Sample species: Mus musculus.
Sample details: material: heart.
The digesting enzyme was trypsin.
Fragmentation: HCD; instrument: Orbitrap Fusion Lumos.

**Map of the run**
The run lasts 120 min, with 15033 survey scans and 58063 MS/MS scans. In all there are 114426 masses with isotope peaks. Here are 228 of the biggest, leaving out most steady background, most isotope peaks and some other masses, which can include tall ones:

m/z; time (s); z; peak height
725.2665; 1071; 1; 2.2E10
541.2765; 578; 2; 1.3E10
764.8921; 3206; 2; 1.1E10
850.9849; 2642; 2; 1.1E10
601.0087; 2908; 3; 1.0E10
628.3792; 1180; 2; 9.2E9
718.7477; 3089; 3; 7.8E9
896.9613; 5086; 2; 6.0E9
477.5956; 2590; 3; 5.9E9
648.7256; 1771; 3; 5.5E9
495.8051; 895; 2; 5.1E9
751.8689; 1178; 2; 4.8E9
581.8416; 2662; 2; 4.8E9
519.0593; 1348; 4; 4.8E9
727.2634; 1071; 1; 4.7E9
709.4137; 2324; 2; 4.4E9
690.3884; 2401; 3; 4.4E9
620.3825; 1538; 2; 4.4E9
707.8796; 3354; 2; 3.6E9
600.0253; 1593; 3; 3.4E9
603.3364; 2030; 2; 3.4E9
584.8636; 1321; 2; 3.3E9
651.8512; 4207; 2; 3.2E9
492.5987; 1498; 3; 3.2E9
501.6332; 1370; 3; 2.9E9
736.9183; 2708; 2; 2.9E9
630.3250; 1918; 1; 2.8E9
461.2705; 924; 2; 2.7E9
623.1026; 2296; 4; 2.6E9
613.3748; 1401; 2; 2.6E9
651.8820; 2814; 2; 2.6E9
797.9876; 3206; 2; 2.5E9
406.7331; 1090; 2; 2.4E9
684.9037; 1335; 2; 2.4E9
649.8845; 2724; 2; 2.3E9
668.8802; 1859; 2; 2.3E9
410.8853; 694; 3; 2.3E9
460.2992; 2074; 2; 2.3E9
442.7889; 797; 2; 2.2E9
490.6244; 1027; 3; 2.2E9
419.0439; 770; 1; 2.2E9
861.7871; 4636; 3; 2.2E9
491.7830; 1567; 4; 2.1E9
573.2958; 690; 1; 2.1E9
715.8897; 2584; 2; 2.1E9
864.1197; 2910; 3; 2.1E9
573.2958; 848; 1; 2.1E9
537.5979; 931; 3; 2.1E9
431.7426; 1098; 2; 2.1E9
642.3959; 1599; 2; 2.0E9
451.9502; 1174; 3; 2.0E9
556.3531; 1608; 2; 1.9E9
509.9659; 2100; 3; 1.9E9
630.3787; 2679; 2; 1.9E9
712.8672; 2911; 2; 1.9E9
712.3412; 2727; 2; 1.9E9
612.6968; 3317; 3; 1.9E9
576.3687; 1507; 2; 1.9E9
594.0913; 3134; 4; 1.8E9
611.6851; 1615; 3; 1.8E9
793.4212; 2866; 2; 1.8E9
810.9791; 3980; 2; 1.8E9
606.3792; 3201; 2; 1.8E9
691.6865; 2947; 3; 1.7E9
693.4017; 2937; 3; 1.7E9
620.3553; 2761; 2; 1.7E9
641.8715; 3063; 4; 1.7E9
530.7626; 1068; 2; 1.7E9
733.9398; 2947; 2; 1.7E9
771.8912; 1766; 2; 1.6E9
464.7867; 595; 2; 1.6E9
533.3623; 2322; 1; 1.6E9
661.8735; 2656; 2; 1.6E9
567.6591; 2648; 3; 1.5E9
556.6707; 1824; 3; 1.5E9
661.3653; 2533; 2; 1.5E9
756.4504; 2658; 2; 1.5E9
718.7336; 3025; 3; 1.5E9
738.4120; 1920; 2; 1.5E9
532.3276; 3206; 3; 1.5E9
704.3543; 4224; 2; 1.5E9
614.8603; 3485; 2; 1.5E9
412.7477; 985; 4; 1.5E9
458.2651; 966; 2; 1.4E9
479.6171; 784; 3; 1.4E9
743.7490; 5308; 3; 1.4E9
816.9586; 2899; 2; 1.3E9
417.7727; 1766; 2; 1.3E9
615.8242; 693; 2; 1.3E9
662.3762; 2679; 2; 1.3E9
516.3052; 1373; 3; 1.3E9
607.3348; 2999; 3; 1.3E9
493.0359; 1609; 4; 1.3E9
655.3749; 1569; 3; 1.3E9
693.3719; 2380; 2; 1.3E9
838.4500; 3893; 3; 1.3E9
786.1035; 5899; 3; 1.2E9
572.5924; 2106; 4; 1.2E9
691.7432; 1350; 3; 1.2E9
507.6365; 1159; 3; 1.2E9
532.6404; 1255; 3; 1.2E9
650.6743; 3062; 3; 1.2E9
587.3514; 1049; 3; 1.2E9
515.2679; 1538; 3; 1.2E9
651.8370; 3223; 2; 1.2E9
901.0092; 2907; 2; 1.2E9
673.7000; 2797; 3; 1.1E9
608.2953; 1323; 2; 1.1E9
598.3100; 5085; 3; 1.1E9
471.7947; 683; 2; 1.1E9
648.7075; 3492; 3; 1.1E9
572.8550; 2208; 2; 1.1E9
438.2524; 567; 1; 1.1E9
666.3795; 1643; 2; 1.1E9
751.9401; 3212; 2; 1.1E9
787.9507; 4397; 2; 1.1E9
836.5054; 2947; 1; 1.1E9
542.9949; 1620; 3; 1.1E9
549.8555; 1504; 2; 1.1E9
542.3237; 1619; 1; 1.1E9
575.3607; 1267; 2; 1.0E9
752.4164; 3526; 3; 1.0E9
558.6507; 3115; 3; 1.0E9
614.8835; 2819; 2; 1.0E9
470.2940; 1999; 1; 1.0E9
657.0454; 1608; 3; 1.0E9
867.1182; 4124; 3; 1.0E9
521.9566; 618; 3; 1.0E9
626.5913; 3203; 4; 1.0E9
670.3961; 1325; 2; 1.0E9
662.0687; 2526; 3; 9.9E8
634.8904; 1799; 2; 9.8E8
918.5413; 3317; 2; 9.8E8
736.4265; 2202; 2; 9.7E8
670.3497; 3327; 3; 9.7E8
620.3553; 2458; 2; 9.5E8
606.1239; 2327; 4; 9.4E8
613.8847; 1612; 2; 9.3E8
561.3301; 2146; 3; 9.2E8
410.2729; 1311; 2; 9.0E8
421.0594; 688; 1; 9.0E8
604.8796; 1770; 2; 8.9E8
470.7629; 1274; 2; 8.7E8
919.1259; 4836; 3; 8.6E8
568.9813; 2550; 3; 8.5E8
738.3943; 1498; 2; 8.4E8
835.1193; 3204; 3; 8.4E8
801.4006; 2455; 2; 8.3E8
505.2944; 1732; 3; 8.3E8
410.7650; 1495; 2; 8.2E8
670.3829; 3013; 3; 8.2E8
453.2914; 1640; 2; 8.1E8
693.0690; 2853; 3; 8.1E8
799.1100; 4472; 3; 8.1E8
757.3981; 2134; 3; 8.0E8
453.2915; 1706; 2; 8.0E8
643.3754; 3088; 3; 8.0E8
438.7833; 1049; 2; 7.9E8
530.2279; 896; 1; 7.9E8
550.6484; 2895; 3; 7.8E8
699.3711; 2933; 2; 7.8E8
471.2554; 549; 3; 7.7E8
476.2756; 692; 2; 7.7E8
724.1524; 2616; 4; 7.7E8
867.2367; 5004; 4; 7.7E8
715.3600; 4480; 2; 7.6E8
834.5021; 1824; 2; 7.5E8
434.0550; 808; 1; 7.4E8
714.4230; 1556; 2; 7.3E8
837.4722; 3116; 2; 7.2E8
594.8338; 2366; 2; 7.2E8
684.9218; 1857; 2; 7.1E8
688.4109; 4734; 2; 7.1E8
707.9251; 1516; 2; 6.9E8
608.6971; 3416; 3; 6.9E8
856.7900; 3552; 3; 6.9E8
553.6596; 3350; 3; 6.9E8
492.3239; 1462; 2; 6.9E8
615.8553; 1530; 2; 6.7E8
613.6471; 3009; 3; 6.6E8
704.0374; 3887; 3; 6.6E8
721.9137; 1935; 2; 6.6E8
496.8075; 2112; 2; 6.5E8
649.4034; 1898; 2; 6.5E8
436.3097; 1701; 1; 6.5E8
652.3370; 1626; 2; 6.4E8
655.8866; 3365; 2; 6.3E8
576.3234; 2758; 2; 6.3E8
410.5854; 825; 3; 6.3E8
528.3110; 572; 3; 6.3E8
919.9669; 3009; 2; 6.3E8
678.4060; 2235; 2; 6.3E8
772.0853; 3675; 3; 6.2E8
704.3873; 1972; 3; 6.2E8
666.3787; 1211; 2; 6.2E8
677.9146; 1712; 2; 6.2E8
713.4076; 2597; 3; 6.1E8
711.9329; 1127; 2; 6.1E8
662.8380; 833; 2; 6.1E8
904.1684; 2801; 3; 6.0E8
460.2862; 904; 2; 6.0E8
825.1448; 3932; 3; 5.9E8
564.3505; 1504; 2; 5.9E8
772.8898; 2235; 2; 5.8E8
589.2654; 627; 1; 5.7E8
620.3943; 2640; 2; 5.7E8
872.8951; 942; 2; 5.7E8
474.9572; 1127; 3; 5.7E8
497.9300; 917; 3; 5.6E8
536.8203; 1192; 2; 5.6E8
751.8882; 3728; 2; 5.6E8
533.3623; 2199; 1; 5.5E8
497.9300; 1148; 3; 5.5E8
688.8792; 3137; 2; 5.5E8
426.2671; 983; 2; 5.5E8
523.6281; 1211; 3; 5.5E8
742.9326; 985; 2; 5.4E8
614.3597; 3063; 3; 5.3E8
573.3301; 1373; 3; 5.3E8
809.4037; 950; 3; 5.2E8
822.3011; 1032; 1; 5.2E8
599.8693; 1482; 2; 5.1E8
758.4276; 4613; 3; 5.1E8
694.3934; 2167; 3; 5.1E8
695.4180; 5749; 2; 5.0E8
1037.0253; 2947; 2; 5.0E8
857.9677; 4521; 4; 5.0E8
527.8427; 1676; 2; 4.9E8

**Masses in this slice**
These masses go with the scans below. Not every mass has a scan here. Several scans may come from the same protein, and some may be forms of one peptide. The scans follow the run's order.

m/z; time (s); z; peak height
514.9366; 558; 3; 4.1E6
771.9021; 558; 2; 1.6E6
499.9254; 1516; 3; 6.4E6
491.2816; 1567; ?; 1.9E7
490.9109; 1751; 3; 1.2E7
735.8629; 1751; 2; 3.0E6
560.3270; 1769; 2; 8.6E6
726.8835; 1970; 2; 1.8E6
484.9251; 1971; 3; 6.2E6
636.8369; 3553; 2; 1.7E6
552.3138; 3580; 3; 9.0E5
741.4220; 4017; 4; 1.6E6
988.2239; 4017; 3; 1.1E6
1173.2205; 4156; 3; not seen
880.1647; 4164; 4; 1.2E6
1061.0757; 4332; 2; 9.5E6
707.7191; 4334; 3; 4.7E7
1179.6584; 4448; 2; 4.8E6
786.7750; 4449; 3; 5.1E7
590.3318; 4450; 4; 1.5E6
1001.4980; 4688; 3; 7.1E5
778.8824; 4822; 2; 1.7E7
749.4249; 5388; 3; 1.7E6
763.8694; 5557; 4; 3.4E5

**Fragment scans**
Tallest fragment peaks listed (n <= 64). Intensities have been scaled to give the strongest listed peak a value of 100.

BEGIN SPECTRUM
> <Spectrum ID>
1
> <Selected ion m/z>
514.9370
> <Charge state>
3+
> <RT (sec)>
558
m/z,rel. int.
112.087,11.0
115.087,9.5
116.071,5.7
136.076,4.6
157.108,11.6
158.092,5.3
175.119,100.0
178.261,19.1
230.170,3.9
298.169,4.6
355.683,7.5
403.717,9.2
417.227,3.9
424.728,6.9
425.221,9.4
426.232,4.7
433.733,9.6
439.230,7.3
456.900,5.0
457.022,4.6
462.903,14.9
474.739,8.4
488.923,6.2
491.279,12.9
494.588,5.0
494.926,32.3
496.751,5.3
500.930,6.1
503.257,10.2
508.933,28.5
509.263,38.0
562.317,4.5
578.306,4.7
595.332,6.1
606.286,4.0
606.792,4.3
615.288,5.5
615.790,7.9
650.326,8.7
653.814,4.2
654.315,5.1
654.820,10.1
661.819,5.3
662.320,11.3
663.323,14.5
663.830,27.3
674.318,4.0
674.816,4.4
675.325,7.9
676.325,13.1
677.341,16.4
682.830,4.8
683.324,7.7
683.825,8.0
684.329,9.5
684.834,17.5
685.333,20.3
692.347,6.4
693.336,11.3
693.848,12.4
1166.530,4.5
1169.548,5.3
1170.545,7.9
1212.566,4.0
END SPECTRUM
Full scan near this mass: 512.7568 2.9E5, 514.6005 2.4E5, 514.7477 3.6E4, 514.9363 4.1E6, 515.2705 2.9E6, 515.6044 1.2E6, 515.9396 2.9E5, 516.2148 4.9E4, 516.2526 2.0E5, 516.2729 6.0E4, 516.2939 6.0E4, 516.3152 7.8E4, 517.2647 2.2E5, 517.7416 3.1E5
Shortlist: {"[TMTpro]-GEADRDTYRR": "99%"}
Fragment ions:
| m/z | ion |
|---|---|
| 175.119 | y1 |
| 509.263 | precursor-NH3 3+ |
| 508.933 | precursor-H2O 3+ |
| 677.341 | b4 |
| 676.325 | b9-NH3 2+ |
| 491.279 | b2 |
| 157.108 | y1-H2O |
| 693.336 | y5-NH3 |
| 112.087 | imm(R-NH3) |
| 433.733 | y6 2+ |
| 425.221 | y6-NH3 2+ |
| 474.739 | b6 2+ |
| 355.683 | y5 2+ |
| 424.728 | y6-H2O 2+ |
| 692.347 | y5-H2O |
| 595.332 | y4 |
| 158.092 | y1-NH3 |
| 578.306 | y4-NH3 |
| 298.169 | y4 2+ |
| 136.076 | imm(Y) |
| 562.317 | b3 |
| 606.792 | b8 2+ |
| 417.227 | b5 2+ |

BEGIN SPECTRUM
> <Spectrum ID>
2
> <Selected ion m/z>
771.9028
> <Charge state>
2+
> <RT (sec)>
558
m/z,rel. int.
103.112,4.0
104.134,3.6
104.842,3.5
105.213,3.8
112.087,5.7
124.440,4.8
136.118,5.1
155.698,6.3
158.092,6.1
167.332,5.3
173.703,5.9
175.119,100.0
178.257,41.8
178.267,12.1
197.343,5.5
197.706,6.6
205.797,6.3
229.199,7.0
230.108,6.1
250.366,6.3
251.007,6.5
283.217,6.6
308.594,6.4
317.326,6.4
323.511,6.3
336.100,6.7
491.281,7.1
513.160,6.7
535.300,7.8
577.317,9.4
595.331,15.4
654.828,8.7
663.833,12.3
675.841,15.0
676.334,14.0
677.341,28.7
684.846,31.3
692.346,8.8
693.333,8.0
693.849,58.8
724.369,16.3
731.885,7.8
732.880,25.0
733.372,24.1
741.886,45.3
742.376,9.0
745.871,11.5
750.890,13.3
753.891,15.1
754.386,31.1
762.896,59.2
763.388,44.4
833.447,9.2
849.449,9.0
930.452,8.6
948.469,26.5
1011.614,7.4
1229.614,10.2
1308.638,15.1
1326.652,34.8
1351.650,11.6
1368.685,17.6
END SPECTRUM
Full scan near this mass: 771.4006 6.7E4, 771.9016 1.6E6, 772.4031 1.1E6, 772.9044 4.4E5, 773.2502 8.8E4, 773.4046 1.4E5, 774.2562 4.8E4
The same neutral mass as scan 1, in a different charge state and at about the same time. Shared peaks include scan 1's b2, b4, y1 and y4.
Shortlist: {"[TMTpro]-GEADRDTYRR": "95%"}
Fragment ions:
| m/z | ion |
|---|---|
| 175.119 | y1 |
| 762.896 | precursor-H2O 2+ |
| 763.388 | precursor-NH3 2+ |
| 684.846 | b9 2+ |
| 677.341 | b4 |
| 948.469 | b6 |
| 1368.685 | b9 |
| 595.331 | y4 |
| 675.841 | b9-H2O 2+ |
| 676.334 | b9-NH3 2+ |
| 1351.650 | b9-NH3 |
| 577.317 | y4-H2O |
| 833.447 | b5 |
| 692.346 | y5-H2O |
| 930.452 | b6-H2O |
| 693.333 | y5-NH3 |
| 491.281 | b2 |
| 158.092 | y1-NH3 |
| 112.087 | imm(R-NH3) |

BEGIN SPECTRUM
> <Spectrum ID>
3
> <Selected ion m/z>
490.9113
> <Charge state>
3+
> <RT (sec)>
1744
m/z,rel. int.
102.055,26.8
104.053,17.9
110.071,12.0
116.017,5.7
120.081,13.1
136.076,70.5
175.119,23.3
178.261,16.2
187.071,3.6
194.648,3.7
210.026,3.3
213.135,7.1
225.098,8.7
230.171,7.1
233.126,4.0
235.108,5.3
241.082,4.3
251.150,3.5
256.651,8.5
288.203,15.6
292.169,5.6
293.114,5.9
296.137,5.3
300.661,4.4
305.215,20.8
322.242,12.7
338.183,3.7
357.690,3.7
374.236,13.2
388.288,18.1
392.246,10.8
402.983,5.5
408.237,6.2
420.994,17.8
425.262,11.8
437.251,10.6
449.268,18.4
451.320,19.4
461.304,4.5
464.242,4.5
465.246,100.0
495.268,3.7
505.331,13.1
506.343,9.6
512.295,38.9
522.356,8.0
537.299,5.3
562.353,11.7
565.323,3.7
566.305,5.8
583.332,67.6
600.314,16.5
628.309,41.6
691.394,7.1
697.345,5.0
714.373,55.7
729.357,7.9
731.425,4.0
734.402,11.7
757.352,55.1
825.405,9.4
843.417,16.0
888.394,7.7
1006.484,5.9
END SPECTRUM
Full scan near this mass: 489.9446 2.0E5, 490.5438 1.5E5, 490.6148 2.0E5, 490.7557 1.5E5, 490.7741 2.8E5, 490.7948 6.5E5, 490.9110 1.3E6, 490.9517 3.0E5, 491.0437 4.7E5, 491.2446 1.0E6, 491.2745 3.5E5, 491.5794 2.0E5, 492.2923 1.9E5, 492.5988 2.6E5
Shortlist: {"[TMTpro]-C[Carbamidomethyl]YEMASHLR": "99%"}
Fragment ions:
| m/z | ion |
|---|---|
| 465.246 | b1 |
| 136.076 | imm(Y) |
| 583.332 | y5 |
| 714.373 | y6 |
| 757.352 | b3 |
| 628.309 | b2 |
| 512.295 | y4 |
| 102.055 | imm(E) |
| 175.119 | y1 |
| 305.215 | cleaved tag |
| 104.053 | imm(M) |
| 600.314 | a2 |
| 843.417 | y7 |
| 288.203 | y2 |
| 110.071 | imm(H) |
| 425.262 | y3 |
| 437.251 | a1 |
| 825.405 | y7-H2O |
| 225.098 | int. SH |
| 256.651 | y4 2+ |
| 729.357 | a3 |
| 888.394 | b4 |
| 213.135 | y3 2+ |
| 408.237 | y3-NH3 |
| 1006.484 | y8 |
| 293.114 | int. YE |
| 566.305 | y5-NH3 |
| 292.169 | y5 2+ |
| 296.137 | int. ASH |
| 697.345 | y6-NH3 |
| 565.323 | y5-H2O |
| 338.183 | int. SHL |
| 495.268 | y4-NH3 |
| 357.690 | y6 2+ |
| 251.150 | int. HL |

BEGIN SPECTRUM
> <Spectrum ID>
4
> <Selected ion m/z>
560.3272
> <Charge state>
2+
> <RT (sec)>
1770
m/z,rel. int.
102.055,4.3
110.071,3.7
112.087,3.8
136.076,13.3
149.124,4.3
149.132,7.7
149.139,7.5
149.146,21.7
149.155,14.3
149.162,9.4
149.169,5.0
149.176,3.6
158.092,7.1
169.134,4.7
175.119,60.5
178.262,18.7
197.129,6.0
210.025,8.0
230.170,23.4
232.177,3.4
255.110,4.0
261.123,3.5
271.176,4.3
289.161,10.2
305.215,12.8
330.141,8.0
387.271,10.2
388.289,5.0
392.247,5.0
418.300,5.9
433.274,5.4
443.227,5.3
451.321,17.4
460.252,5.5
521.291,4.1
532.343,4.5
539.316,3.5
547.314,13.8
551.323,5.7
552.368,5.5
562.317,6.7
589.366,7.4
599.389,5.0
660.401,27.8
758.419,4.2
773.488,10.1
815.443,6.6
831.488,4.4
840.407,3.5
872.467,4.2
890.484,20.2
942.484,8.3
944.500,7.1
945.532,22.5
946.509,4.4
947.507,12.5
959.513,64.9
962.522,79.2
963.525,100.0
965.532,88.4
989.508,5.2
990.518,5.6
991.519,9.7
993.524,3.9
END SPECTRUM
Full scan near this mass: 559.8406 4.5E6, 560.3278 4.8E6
Shortlist: {"[TMTpro]-GGGALLGDR": "98%"}
Fragment ions:
| m/z | ion |
|---|---|
| 175.119 | y1 |
| 660.401 | b5 |
| 945.532 | b8 |
| 547.314 | b4 |
| 305.215 | cleaved tag |
| 773.488 | b6 |
| 330.141 | y3-NH3 |
| 158.092 | y1-NH3 |
| 551.323 | precursor-H2O 2+ |
| 460.252 | y4 |
| 443.227 | y4-NH3 |
| 758.419 | y8 |
| 112.087 | imm(R-NH3) |

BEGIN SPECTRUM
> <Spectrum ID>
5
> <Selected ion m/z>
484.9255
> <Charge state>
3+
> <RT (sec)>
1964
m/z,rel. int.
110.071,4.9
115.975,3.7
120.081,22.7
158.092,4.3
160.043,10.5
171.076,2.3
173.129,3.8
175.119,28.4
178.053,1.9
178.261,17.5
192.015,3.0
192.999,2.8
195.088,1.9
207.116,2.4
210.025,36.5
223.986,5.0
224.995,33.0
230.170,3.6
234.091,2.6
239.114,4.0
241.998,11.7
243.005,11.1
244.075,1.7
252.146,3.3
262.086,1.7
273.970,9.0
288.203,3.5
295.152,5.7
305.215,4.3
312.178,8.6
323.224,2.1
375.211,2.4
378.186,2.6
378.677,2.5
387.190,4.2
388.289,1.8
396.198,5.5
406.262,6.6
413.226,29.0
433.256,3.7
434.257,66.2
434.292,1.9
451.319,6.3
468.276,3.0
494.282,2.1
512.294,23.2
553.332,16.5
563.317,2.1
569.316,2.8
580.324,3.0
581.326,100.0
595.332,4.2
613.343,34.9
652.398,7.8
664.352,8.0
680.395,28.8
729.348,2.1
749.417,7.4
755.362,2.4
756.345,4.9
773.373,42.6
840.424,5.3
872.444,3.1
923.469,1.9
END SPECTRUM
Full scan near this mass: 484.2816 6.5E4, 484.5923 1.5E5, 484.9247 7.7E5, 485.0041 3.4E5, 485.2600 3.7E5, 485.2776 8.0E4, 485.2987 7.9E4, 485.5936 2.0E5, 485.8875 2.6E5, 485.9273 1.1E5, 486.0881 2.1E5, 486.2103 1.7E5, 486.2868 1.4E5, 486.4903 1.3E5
Shortlist: {"[TMTpro]-EFVC[Carbamidomethyl]TVTHR": "99%"}
Fragment ions:
| m/z | ion |
|---|---|
| 581.326 | b2 |
| 434.257 | b1 |
| 773.373 | y6 |
| 613.343 | y5 |
| 413.226 | y3 |
| 680.395 | b3 |
| 175.119 | y1 |
| 512.294 | y4 |
| 120.081 | imm(F) |
| 553.332 | a2 |
| 312.178 | y2 |
| 652.398 | a3 |
| 406.262 | a1 |
| 295.152 | y2-NH3 |
| 396.198 | y3-NH3 |
| 840.424 | b4 |
| 110.071 | imm(H) |
| 756.345 | y6-NH3 |
| 305.215 | cleaved tag |
| 158.092 | y1-NH3 |
| 595.332 | y5-H2O |
| 387.190 | y6 2+ |
| 239.114 | int. TH |
| 872.444 | y7 |
| 378.186 | y6-H2O 2+ |
| 234.091 | int. C[Carbamidomethyl]T-CO |
| 378.677 | y6-NH3 2+ |
| 755.362 | y6-H2O |
| 207.116 | y3 2+ |
| 563.317 | b2-H2O |
| 494.282 | y4-H2O |
| 923.469 | b5-H2O |
| 244.075 | int. C[Carbamidomethyl]T-H2O |
| 262.086 | int. C[Carbamidomethyl]T |

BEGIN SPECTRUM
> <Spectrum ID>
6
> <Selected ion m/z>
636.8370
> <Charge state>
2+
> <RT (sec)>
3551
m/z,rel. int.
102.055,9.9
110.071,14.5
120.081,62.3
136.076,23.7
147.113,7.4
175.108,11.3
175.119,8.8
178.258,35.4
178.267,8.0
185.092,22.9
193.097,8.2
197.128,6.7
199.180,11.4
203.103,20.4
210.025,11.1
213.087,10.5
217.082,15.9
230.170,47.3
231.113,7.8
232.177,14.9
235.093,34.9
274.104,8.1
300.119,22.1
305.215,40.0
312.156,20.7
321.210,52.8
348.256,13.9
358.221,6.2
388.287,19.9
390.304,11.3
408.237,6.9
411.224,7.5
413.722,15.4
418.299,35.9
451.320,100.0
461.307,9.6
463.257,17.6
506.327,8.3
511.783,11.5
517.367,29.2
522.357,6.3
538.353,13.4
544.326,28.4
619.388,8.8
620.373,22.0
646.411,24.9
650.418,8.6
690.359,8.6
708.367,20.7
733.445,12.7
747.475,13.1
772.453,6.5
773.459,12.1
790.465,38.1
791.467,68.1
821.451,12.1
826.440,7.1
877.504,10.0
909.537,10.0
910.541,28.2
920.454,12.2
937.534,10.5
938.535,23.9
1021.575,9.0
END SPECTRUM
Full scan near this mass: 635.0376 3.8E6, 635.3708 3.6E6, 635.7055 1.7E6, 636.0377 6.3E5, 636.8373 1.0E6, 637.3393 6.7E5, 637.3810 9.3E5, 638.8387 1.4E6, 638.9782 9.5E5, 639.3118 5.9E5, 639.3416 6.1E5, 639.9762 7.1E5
Shortlist: {"[TMTpro]-LVESGFTTD": "99%"}
Fragment ions:
| m/z | ion |
|---|---|
| 120.081 | imm(F) |
| 305.215 | cleaved tag |
| 790.465 | b5 |
| 418.299 | b1 |
| 235.093 | y2 |
| 517.367 | b2 |
| 646.411 | b3 |
| 217.082 | y2-H2O |
| 733.445 | b4 |
| 390.304 | a1 |
| 937.534 | b6 |
| 909.537 | a6 |
| 102.055 | imm(E) |
| 274.104 | int. ESG |
| 772.453 | b5-H2O |

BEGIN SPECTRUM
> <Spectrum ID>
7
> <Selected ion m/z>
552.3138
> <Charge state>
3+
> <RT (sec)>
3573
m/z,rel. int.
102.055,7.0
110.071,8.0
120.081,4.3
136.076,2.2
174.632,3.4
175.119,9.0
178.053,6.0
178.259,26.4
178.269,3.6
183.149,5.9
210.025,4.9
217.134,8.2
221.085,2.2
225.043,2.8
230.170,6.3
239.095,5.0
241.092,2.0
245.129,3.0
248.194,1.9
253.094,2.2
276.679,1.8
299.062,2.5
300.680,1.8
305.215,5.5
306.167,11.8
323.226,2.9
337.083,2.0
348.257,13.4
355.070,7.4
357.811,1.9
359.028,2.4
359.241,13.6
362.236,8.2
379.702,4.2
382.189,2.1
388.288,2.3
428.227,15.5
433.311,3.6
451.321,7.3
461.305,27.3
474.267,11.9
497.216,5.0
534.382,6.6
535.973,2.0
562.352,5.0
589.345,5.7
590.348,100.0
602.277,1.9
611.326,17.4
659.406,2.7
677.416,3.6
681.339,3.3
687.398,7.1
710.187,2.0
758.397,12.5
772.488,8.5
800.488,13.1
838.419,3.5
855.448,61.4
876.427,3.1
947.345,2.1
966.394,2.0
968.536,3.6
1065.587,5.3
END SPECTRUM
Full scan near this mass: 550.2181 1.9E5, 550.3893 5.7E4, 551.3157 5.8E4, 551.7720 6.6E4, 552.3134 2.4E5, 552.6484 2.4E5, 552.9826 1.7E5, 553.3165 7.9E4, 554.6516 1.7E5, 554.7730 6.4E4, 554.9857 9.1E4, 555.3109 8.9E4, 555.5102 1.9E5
Shortlist: {"[TMTpro]-GVEPLPFHDLAR": "99%"}
Fragment ions:
| m/z | ion |
|---|---|
| 590.348 | b3 |
| 855.448 | y7 |
| 461.305 | b2 |
| 611.326 | y5 |
| 428.227 | y7 2+ |
| 359.241 | y3 |
| 800.488 | b5 |
| 758.397 | y6 |
| 474.267 | y4 |
| 306.167 | y5 2+ |
| 175.119 | y1 |
| 772.488 | a5 |
| 217.134 | int. PF-CO |
| 362.236 | b1 |
| 110.071 | imm(H) |
| 687.398 | b4 |
| 102.055 | imm(E) |
| 305.215 | cleaved tag |
| 1065.587 | y9 |
| 562.352 | a3 |
| 497.216 | int. PFHD |
| 120.081 | imm(F) |
| 379.702 | y6 2+ |
| 433.311 | a2 |
| 968.536 | y8 |
| 838.419 | y7-NH3 |
| 681.339 | int. PFHDLA |
| 245.129 | int. PF |
| 659.406 | a4 |
| 253.094 | int. HD |
| 382.189 | int. PFH |

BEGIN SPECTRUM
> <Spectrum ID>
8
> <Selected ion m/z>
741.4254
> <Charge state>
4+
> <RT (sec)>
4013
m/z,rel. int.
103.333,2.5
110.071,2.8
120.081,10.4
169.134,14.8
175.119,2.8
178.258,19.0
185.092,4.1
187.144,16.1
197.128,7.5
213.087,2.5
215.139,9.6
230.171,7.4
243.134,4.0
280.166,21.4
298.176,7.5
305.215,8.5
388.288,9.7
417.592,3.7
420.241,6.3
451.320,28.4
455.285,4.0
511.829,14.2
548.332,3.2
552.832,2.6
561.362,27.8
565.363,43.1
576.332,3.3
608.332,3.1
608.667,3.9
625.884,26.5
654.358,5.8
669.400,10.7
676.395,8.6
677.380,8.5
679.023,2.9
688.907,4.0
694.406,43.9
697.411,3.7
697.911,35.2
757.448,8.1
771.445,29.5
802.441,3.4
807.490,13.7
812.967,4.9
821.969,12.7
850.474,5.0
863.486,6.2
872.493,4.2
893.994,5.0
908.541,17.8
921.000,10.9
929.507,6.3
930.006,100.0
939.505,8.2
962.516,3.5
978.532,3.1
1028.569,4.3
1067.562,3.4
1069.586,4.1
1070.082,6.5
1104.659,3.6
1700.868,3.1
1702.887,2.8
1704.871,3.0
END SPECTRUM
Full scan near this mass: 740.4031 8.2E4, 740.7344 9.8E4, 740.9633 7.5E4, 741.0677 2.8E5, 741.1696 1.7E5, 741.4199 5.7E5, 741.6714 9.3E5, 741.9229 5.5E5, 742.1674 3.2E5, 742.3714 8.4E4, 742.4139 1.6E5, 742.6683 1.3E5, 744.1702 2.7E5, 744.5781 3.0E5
Shortlist: {"[TMTpro]-DGK[TMTpro]LVESGFTTDPVTIENK[TMTpro]": "90%"}
Fragment ions:
| m/z | ion |
|---|---|
| 930.006 | b12 2+ |
| 694.406 | y3 |
| 565.363 | y2 |
| 697.911 | b8 2+ |
| 771.445 | b9 2+ |
| 451.320 | y1 |
| 561.362 | b5 2+ |
| 625.884 | b6 2+ |
| 280.166 | int. PVT-H2O |
| 908.541 | y5 |
| 187.144 | int. TI-CO |
| 169.134 | int. PV-CO |
| 511.829 | b4 2+ |
| 807.490 | y4 |
| 821.969 | b10 2+ |
| 921.000 | b12-H2O 2+ |
| 669.400 | b7 2+ |
| 120.081 | imm(F) |
| 215.139 | int. TI |
| 676.395 | y3-H2O |
| 305.215 | cleaved tag |
| 677.380 | y3-NH3 |
| 298.176 | int. PVT |
| 197.128 | int. PV |
| 1070.082 | b15-NH3 2+ |
| 420.241 | b1 |
| 863.486 | b11-H2O 2+ |
| 812.967 | b10-H2O 2+ |
| 872.493 | b11 2+ |
| 185.092 | int. DP-CO |
| 1069.586 | b15-H2O 2+ |
| 455.285 | b3 2+ |
| 688.907 | b8-H2O 2+ |
| 243.134 | int. IE |
| 1104.659 | y7 |
| 548.332 | y2-NH3 |
| 978.532 | b13 2+ |
| 552.832 | y7 2+ |
| 213.087 | int. DP |

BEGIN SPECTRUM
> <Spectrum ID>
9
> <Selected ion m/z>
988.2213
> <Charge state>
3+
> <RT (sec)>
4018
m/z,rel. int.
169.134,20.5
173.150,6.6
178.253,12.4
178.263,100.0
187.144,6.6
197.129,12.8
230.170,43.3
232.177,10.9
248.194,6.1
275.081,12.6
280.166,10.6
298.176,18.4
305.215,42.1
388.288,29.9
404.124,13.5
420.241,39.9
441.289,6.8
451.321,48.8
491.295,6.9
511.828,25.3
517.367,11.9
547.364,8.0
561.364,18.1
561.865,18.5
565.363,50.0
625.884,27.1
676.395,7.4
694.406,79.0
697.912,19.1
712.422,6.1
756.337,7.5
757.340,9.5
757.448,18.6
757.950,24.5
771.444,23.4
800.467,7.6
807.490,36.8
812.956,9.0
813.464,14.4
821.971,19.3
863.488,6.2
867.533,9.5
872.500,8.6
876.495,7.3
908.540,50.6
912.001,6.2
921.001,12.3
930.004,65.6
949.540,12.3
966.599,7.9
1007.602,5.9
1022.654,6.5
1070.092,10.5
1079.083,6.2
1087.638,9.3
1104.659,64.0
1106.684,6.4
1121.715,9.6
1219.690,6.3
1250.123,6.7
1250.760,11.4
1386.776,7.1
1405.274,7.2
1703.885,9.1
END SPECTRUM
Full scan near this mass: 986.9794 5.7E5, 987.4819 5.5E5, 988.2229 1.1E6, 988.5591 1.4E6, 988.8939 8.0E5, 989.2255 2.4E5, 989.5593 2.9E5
The same neutral mass as scan 8, in a different charge state and at about the same time. Recurring here: that scan's b11 2+, b12 2+, y1, y2, y3, y4, y5 and y7.
Shortlist: {"[TMTpro]-DGK[TMTpro]LVESGFTTDPVTIENK[TMTpro]": "99%"}
Fragment ions:
| m/z | ion |
|---|---|
| 694.406 | y3 |
| 930.004 | b12 2+ |
| 1104.659 | y7 |
| 908.540 | y5 |
| 565.363 | y2 |
| 451.321 | y1 |
| 305.215 | cleaved tag |
| 420.241 | b1 |
| 807.490 | y4 |
| 625.884 | b6 2+ |
| 511.828 | b4 2+ |
| 771.444 | b9 2+ |
| 169.134 | int. PV-CO |
| 821.971 | b10 2+ |
| 697.912 | b8 2+ |
| 561.865 | b5 2+ 13C |
| 298.176 | int. PVT |
| 561.364 | b5 2+ |
| 813.464 | b10-NH3 2+ |
| 197.129 | int. PV |
| 921.001 | b12-H2O 2+ |
| 1250.760 | b6 |
| 280.166 | int. PVT-H2O |
| 1121.715 | b5 |
| 1087.638 | y7-NH3 |
| 812.956 | b10-H2O 2+ |
| 872.500 | b11 2+ |
| 676.395 | y3-H2O |
| 1022.654 | b4 |
| 1219.690 | y8 |
| 863.488 | b11-H2O 2+ |
| 1007.602 | y6 |

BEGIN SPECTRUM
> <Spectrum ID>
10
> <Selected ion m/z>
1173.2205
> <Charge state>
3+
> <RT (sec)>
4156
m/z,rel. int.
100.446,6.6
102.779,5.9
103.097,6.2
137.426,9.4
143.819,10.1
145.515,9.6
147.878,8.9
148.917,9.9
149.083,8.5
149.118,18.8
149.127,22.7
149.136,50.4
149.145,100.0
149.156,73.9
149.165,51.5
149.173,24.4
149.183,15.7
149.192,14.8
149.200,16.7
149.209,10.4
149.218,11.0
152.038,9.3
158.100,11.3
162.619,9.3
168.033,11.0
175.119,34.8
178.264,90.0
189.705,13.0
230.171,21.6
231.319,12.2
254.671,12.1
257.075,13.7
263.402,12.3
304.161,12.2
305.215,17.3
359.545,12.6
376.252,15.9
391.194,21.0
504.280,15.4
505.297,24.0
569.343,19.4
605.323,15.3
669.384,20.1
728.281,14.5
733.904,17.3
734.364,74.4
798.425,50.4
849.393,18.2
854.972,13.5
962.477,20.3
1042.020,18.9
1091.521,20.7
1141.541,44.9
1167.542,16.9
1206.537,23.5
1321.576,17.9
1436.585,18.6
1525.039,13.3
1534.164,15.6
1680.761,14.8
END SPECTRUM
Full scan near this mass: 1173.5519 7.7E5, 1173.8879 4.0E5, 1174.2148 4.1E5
Shortlist: {"[TMTpro]-AEAEK[TMTpro]AEEELEEDDDDELDETLSER": "99%"}
Fragment ions:
| m/z | ion |
|---|---|
| 734.364 | y6 |
| 798.425 | b9 2+ |
| 175.119 | y1 |
| 505.297 | b2 |
| 1206.537 | y10 |
| 391.194 | y3 |
| 1091.521 | y9 |
| 962.477 | y8 |
| 669.384 | b7 2+ |
| 569.343 | b5 2+ |
| 1436.585 | y12 |
| 849.393 | y7 |
| 1321.576 | y11 |
| 733.904 | b8 2+ |
| 305.215 | cleaved tag |
| 1167.542 | precursor-NH3 3+ |
| 376.252 | b1 |
| 504.280 | y4 |
| 605.323 | y5 |
| 854.972 | b10 2+ |
| 304.161 | y2 |

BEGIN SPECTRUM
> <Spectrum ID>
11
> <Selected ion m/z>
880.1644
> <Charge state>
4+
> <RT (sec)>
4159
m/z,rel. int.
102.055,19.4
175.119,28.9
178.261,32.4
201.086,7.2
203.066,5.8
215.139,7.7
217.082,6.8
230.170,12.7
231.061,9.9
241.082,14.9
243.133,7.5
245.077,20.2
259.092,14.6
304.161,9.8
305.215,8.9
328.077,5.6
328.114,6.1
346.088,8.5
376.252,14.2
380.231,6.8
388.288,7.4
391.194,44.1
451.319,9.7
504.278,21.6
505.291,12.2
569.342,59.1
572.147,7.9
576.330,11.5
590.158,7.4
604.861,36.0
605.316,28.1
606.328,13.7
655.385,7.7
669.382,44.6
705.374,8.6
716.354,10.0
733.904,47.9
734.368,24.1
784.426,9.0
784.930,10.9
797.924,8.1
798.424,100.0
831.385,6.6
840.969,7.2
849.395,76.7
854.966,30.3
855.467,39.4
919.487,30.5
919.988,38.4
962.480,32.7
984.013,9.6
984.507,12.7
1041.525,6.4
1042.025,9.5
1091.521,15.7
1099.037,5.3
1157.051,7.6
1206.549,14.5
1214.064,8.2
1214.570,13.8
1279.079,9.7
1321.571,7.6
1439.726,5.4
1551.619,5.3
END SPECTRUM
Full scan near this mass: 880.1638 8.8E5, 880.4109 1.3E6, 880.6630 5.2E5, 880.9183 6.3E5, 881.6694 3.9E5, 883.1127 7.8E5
The same neutral mass as scan 10, in a different charge state and at about the same time. Shared peaks include scan 10's y3, y4, y6, y7, y8, y9, y10 and y11.
Shortlist: {"[TMTpro]-AEAEK[TMTpro]AEEELEEDDDDELDETLSER": "99%"}
Fragment ions:
| m/z | ion |
|---|---|
| 798.424 | b9 2+ |
| 849.395 | y7 |
| 569.342 | b5 2+ |
| 733.904 | b8 2+ |
| 669.382 | b7 2+ |
| 391.194 | y3 |
| 855.467 | b10 2+ 13C |
| 919.988 | b11 2+ 13C |
| 604.861 | b6 2+ |
| 962.480 | y8 |
| 919.487 | b11 2+ |
| 854.966 | b10 2+ |
| 175.119 | y1 |
| 734.368 | y6 |
| 504.278 | y4 |
| 245.077 | int. ED |
| 102.055 | imm(E) |
| 1091.521 | y9 |
| 241.082 | int. EE-H2O |
| 259.092 | int. EE |
| 1206.549 | y10 |
| 376.252 | b1 |
| 1214.570 | b16 2+ 13C |
| 984.507 | b12 2+ 13C |
| 505.291 | b2 |
| 576.330 | b3 |
| 716.354 | y6-H2O |
| 231.061 | int. DD |
| 304.161 | y2 |
| 984.013 | b12 2+ |
| 1042.025 | b13 2+ 13C |
| 305.215 | cleaved tag |
| 705.374 | b4 |
| 346.088 | int. DDD |
| 1214.064 | b16 2+ |
| 215.139 | int. TL |
| 1321.571 | y11 |
| 243.133 | int. EL |
| 201.086 | int. EA |
| 217.082 | int. SE |
| 831.385 | y7-H2O |
| 1041.525 | b13 2+ |
| 203.066 | int. DD-CO |
| 1551.619 | y13 |
| 1099.037 | b14 2+ |

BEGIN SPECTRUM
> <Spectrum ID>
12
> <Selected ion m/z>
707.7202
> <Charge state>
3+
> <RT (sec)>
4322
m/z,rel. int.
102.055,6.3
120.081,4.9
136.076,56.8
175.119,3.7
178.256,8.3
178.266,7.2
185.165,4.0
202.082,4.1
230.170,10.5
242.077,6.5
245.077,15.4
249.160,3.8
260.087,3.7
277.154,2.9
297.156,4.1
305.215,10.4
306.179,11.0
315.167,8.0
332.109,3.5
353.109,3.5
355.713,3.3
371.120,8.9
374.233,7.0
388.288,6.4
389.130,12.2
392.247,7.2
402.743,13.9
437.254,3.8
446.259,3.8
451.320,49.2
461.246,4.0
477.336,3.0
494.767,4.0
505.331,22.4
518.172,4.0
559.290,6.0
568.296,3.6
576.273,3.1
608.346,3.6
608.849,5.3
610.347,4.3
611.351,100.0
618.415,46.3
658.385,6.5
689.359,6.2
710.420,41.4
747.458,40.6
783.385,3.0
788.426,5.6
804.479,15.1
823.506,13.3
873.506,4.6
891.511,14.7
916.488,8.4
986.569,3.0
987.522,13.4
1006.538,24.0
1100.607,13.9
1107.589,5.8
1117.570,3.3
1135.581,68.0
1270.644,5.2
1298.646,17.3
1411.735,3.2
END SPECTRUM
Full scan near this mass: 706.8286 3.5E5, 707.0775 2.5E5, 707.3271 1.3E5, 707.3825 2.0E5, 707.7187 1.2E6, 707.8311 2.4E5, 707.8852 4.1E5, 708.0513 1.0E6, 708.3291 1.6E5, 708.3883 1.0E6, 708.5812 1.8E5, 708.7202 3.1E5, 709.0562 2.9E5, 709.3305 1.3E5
Shortlist: {"[TMTpro]-SILEGSDEYLVC[Carbamidomethyl]K[TMTpro]": "99%"}
Fragment ions:
| m/z | ion |
|---|---|
| 611.351 | y2 |
| 1135.581 | b8 |
| 136.076 | imm(Y) |
| 451.320 | y1 |
| 618.415 | b3 |
| 710.420 | y3 |
| 747.458 | b4 |
| 1006.538 | b7 |
| 505.331 | b2 |
| 1298.646 | b9 |
| 245.077 | int. DE |
| 804.479 | b5 |
| 891.511 | b6 |
| 823.506 | y4 |
| 389.130 | int. EGSD |
| 306.179 | y2 2+ |
| 305.215 | cleaved tag |
| 392.247 | b1 |
| 242.077 | int. GSD-H2O |
| 102.055 | imm(E) |
| 1107.589 | a8 |
| 1270.644 | a9 |
| 873.506 | b6-H2O |
| 249.160 | int. YL-CO |
| 260.087 | int. GSD |
| 332.109 | int. SDE |
| 355.713 | y3 2+ |
| 1117.570 | b8-H2O |
| 1411.735 | b10 |
| 477.336 | a2 |
| 986.569 | y5 |
| 277.154 | int. YL |

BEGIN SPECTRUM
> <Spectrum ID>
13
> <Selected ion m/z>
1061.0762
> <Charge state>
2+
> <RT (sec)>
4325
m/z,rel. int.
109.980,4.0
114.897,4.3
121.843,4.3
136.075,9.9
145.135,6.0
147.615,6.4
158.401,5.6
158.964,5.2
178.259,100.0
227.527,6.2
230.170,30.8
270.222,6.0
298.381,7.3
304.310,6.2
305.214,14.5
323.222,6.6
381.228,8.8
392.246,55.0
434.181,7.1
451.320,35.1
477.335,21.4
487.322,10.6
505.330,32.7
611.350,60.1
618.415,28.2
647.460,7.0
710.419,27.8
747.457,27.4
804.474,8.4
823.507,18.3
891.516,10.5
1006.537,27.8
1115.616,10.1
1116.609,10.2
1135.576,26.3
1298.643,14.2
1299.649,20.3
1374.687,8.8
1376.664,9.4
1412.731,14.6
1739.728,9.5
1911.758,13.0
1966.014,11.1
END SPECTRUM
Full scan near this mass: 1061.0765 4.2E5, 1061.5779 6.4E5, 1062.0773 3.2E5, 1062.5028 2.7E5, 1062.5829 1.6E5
Same neutral mass as scan 12, in a different charge state and at about the same time. The peaks in common include scan 12's b6, b7, b8, b9, y1, y2, y3 and y4.
Shortlist: {"[TMTpro]-SILEGSDEYLVC[Carbamidomethyl]K[TMTpro]": "99%"}
Fragment ions:
| m/z | ion |
|---|---|
| 611.350 | y2 |
| 392.246 | b1 |
| 451.320 | y1 |
| 505.330 | b2 |
| 618.415 | b3 |
| 710.419 | y3 |
| 1006.537 | b7 |
| 747.457 | b4 |
| 1135.576 | b8 |
| 477.335 | a2 |
| 1299.649 | y8-H2O |
| 823.507 | y4 |
| 305.214 | cleaved tag |
| 1298.643 | b9 |
| 487.322 | b2-H2O |
| 891.516 | b6 |
| 1115.616 | y6 |
| 136.075 | imm(Y) |
| 1374.687 | y9 |
| 804.474 | b5 |

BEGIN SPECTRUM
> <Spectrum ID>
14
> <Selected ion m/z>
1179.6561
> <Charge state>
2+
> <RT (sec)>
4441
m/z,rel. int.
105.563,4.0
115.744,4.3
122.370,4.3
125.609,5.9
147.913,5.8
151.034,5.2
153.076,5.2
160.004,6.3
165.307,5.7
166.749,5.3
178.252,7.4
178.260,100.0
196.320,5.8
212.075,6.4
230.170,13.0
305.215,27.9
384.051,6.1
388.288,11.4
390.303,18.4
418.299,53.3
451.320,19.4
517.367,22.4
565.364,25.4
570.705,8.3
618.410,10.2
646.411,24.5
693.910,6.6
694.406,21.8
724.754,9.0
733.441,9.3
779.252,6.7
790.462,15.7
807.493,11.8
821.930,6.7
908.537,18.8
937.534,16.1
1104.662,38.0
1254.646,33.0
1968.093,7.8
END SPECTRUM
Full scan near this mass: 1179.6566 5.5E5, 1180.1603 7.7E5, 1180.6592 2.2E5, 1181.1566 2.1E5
Compared with scan 9, the neutral mass is about 604.34 Da lighter. Shared peaks include scan 9's y1, y2, y3, y4, y5 and y7. Shifted by that mass: scan 9's b4 to 418.299 (b1 here), b5 to 517.367 (b2 here), b6 to 646.411 (b3 here).
Shortlist: {"[TMTpro]-LVESGFTTDPVTIENK[TMTpro]": "99%"}
Fragment ions:
| m/z | ion |
|---|---|
| 418.299 | b1 |
| 1104.662 | y7 |
| 1254.646 | b9 |
| 305.215 | cleaved tag |
| 565.364 | y2 |
| 646.411 | b3 |
| 517.367 | b2 |
| 694.406 | y3 |
| 451.320 | y1 |
| 908.537 | y5 |
| 390.303 | a1 |
| 937.534 | b6 |
| 790.462 | b5 |
| 807.493 | y4 |
| 618.410 | a3 |
| 733.441 | b4 |

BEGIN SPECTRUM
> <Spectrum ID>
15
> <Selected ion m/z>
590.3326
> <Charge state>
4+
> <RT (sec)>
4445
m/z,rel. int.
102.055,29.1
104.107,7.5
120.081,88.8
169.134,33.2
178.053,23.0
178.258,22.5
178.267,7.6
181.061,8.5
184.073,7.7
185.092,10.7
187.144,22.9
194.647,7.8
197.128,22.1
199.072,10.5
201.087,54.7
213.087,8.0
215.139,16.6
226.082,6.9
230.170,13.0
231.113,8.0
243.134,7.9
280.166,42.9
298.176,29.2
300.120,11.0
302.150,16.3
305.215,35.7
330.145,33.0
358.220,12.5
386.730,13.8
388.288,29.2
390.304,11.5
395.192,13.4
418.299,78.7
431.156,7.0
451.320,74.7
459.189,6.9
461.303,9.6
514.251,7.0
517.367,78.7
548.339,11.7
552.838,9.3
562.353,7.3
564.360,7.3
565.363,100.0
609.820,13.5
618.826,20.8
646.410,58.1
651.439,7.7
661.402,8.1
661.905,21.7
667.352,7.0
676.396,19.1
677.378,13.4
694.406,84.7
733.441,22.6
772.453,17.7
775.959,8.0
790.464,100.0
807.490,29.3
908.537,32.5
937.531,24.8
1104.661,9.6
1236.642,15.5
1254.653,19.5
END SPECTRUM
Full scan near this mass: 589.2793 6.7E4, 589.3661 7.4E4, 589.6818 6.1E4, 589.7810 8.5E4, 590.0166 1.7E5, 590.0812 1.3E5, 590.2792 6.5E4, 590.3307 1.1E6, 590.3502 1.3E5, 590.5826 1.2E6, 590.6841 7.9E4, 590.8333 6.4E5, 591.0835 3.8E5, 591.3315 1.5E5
The same neutral mass as scan 14, at another charge and at about the same time. The peaks in common include scan 14's b6, b9, y1, y2, y3, y4, y5 and y7.
Shortlist: {"[TMTpro]-LVESGFTTDPVTIENK[TMTpro]": "99%"}
Fragment ions:
| m/z | ion |
|---|---|
| 790.464 | b5 |
| 565.363 | y2 |
| 120.081 | imm(F) |
| 694.406 | y3 |
| 418.299 | b1 |
| 517.367 | b2 |
| 451.320 | y1 |
| 646.410 | b3 |
| 280.166 | int. PVT-H2O |
| 305.215 | cleaved tag |
| 169.134 | int. PV-CO |
| 908.537 | y5 |
| 807.490 | y4 |
| 298.176 | int. PVT |
| 102.055 | imm(E) |
| 937.531 | b6 |
| 187.144 | int. TI-CO |
| 733.441 | b4 |
| 197.128 | int. PV |
| 1254.653 | b9 |
| 676.396 | y3-H2O |
| 772.453 | b5-H2O |
| 215.139 | int. TI |
| 1236.642 | b9-H2O |
| 677.378 | y3-NH3 |
| 548.339 | y2-NH3 |
| 390.304 | a1 |
| 185.092 | int. DP-CO |
| 1104.661 | y7 |
| 552.838 | y7 2+ |
| 213.087 | int. DP |
| 243.134 | int. IE |

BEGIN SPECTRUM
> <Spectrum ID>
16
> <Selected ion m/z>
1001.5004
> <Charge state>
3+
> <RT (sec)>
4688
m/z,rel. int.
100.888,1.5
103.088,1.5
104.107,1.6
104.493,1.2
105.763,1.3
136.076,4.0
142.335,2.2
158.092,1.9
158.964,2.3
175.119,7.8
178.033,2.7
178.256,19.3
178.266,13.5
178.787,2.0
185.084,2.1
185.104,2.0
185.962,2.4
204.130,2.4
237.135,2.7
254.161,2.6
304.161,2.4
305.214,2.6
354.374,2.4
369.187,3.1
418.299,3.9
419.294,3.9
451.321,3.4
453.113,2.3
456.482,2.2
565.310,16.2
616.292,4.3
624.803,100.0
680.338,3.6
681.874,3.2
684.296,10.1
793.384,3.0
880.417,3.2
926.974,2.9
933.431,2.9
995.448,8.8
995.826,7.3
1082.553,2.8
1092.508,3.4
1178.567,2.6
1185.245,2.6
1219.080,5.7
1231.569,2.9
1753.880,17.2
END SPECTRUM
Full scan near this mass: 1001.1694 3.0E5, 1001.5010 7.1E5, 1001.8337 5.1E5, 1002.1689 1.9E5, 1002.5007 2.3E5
Shortlist: {"[TMTpro]-RGGPPFAFVEFEDPRDAEDAVYGR as its M+1 isotope": "90%"}
Fragment ions:
| m/z | ion |
|---|---|
| 624.803 | y11 2+ |
| 1753.880 | b13 |
| 565.310 | y5 |
| 684.296 | int. PRDAED |
| 995.448 | y9 |
| 175.119 | y1 |
| 1219.080 | b19 2+ |
| 616.292 | y11-NH3 2+ |
| 136.076 | imm(Y) |
| 680.338 | y6 |
| 681.874 | b10 2+ |
| 880.417 | y8 |
| 369.187 | int. DPR |
| 1231.569 | y11-NH3 |
| 254.161 | int. PR |
| 305.214 | cleaved tag |
| 158.092 | y1-NH3 |

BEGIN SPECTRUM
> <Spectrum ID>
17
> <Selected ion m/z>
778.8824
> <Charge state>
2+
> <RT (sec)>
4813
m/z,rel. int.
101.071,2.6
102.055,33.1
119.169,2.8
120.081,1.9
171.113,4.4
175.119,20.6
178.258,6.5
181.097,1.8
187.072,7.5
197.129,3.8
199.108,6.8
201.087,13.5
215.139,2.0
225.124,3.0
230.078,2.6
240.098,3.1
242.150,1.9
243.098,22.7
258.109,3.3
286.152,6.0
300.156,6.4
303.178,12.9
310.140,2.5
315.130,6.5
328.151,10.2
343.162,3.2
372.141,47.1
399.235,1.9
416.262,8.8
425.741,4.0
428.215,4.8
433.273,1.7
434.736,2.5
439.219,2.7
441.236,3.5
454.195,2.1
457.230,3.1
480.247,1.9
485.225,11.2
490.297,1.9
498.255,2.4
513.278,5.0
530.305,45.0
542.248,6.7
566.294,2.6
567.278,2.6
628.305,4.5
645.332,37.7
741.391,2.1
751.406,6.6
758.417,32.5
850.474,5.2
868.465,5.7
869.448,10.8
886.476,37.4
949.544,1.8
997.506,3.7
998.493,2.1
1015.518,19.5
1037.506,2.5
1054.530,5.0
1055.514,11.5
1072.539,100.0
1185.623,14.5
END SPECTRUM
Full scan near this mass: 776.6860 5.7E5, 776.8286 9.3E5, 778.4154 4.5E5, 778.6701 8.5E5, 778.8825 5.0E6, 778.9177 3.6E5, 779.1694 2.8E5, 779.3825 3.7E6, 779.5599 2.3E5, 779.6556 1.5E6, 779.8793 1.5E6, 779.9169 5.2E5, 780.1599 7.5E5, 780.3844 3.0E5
Shortlist: {"[Acetyl]-EAAVEVEAAAGDVQR": "75%", "something else": "25%"}
Fragment ions:
| m/z | ion |
|---|---|
| 645.332 | y6 |
| 102.055 | imm(E) |
| 243.098 | b2 |
| 175.119 | y1 |
| 1015.518 | y10 |
| 303.178 | y2 |
| 542.248 | b5 |
| 315.130 | int. AAGD |
| 300.156 | int. AVE |
| 286.152 | y2-NH3 |
| 628.305 | y6-NH3 |
| 997.506 | y10-H2O |
| 343.162 | int. DVQ |
| 457.230 | int. VEVE |
| 101.071 | imm(Q) |
| 998.493 | y10-NH3 |
| 242.150 | int. AAV |

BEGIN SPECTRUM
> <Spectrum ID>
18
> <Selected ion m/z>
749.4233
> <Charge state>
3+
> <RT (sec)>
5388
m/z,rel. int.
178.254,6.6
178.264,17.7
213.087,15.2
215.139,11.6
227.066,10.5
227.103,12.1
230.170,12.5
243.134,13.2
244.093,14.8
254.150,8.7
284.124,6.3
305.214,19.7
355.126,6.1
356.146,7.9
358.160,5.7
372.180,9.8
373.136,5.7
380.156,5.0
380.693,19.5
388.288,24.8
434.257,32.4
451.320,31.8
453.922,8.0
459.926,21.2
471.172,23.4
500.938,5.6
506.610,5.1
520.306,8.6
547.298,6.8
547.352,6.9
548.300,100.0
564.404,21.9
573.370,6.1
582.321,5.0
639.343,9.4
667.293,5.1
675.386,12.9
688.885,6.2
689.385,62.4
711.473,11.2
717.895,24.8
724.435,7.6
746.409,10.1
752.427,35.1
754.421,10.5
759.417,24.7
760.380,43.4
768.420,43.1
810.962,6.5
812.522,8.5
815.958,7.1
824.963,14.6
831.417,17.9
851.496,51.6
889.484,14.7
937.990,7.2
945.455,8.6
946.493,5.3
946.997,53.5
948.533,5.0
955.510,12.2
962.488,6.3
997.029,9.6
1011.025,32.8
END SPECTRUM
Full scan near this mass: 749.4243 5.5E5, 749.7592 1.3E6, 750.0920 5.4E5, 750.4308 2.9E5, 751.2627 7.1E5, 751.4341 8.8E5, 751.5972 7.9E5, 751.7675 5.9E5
Shortlist: {"[TMTpro]-NYGLVPEEDITFIK[TMTpro]": "99%"}
Fragment ions:
| m/z | ion |
|---|---|
| 689.385 | y9-H2O 2+ |
| 851.496 | b5 |
| 752.427 | b4 |
| 451.320 | y1 |
| 471.172 | int. PEED |
| 564.404 | y2 |
| 305.214 | cleaved tag |
| 711.473 | y3 |
| 639.343 | b3 |
| 812.522 | y4 |
| 356.146 | int. PEE |
| 724.435 | a4 |
| 358.160 | int. EDI |
| 582.321 | b2 |

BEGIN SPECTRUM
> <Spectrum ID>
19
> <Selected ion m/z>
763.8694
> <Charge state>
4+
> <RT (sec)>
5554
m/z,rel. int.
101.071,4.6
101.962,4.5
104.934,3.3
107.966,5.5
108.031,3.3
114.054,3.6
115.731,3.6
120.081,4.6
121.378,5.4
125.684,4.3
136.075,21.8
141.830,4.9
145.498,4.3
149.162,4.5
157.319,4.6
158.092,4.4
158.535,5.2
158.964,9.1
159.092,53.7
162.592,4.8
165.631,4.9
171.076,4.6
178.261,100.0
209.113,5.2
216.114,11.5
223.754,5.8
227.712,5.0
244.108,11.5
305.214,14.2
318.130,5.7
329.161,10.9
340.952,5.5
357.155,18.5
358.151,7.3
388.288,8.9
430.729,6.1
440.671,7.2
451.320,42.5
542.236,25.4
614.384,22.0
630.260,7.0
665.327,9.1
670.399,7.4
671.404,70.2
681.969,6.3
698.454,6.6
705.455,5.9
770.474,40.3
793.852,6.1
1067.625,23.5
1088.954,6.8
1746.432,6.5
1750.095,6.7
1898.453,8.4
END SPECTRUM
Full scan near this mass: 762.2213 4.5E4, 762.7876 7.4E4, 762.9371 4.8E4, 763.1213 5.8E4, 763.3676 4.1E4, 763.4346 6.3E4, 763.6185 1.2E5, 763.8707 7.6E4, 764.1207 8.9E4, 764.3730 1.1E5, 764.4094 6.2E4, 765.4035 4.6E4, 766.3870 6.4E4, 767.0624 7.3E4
Shortlist: {"[Acetyl]-AGWNAYIDSLM[Oxidation]ADGTC[Carbamidomethyl]QDAAIVGYK[TMTpro]": "90%"}
Fragment ions:
| m/z | ion |
|---|---|
| 671.404 | y3 |
| 159.092 | imm(W) |
| 451.320 | y1 |
| 770.474 | y4 |
| 542.236 | b5 |
| 614.384 | y2 |
| 136.075 | imm(Y) |
| 357.155 | b3 |
| 305.214 | cleaved tag |
| 216.114 | int. GW-CO |
| 244.108 | int. GW |
| 329.161 | a3 |
| 358.151 | int. GWN |
| 101.071 | imm(Q) |
| 171.076 | b2 |
| 114.054 | b1 |

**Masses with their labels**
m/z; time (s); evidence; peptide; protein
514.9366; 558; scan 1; [TMTpro]-GEADRDTYRR; Rps10
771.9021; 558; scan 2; [TMTpro]-GEADRDTYRR; Rps10
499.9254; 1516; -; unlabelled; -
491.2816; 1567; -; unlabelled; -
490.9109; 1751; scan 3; [TMTpro]-C[Carbamidomethyl]YEMASHLR; Pfn1
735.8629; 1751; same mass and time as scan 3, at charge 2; [TMTpro]-C[Carbamidomethyl]YEMASHLR; Pfn1
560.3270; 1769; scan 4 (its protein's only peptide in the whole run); [TMTpro]-GGGALLGDR; C1ra (or a close relative) (rests on one peptide)
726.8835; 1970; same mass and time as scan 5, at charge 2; [TMTpro]-EFVC[Carbamidomethyl]TVTHR; Ighm
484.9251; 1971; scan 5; [TMTpro]-EFVC[Carbamidomethyl]TVTHR; Ighm
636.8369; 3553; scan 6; [TMTpro]-LVESGFTTD; Ighm
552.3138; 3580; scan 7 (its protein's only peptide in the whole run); [TMTpro]-GVEPLPFHDLAR; Ppp2r3d (rests on one peptide)
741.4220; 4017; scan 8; [TMTpro]-DGK[TMTpro]LVESGFTTDPVTIENK[TMTpro]; Ighm
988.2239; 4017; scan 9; [TMTpro]-DGK[TMTpro]LVESGFTTDPVTIENK[TMTpro]; Ighm
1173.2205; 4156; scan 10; [TMTpro]-AEAEK[TMTpro]AEEELEEDDDDELDETLSER; Tomm22
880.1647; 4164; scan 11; [TMTpro]-AEAEK[TMTpro]AEEELEEDDDDELDETLSER; Tomm22
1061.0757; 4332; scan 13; [TMTpro]-SILEGSDEYLVC[Carbamidomethyl]K[TMTpro]; Ighm
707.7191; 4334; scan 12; [TMTpro]-SILEGSDEYLVC[Carbamidomethyl]K[TMTpro]; Ighm
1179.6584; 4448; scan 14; [TMTpro]-LVESGFTTDPVTIENK[TMTpro]; Ighm
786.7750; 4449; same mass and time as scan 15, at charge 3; [TMTpro]-LVESGFTTDPVTIENK[TMTpro]; Ighm
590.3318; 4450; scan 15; [TMTpro]-LVESGFTTDPVTIENK[TMTpro]; Ighm
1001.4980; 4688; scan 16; [TMTpro]-RGGPPFAFVEFEDPRDAEDAVYGR as its M+1 isotope; Srsf1
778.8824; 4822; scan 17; [Acetyl]-EAAVEVEAAAGDVQR (uncertain); -
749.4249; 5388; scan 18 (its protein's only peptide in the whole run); [TMTpro]-NYGLVPEEDITFIK[TMTpro]; Samhd1 (rests on one peptide)
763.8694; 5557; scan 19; [Acetyl]-AGWNAYIDSLM[Oxidation]ADGTC[Carbamidomethyl]QDAAIVGYK[TMTpro]; Pfn1

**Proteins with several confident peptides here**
- Scans 3 and 19: 2 peptides of Profilin-1 (Pfn1, P62962). These scans cover residues 2-26 and 128-136 of its 140 residues.
- Scans 5, 6, 8, 9, 12, 13, 14 and 15: 5 peptides of Immunoglobulin heavy constant mu (Ighm, P01872). These scans cover residues 77-89, 152-170 and 301-309 of its 454 residues.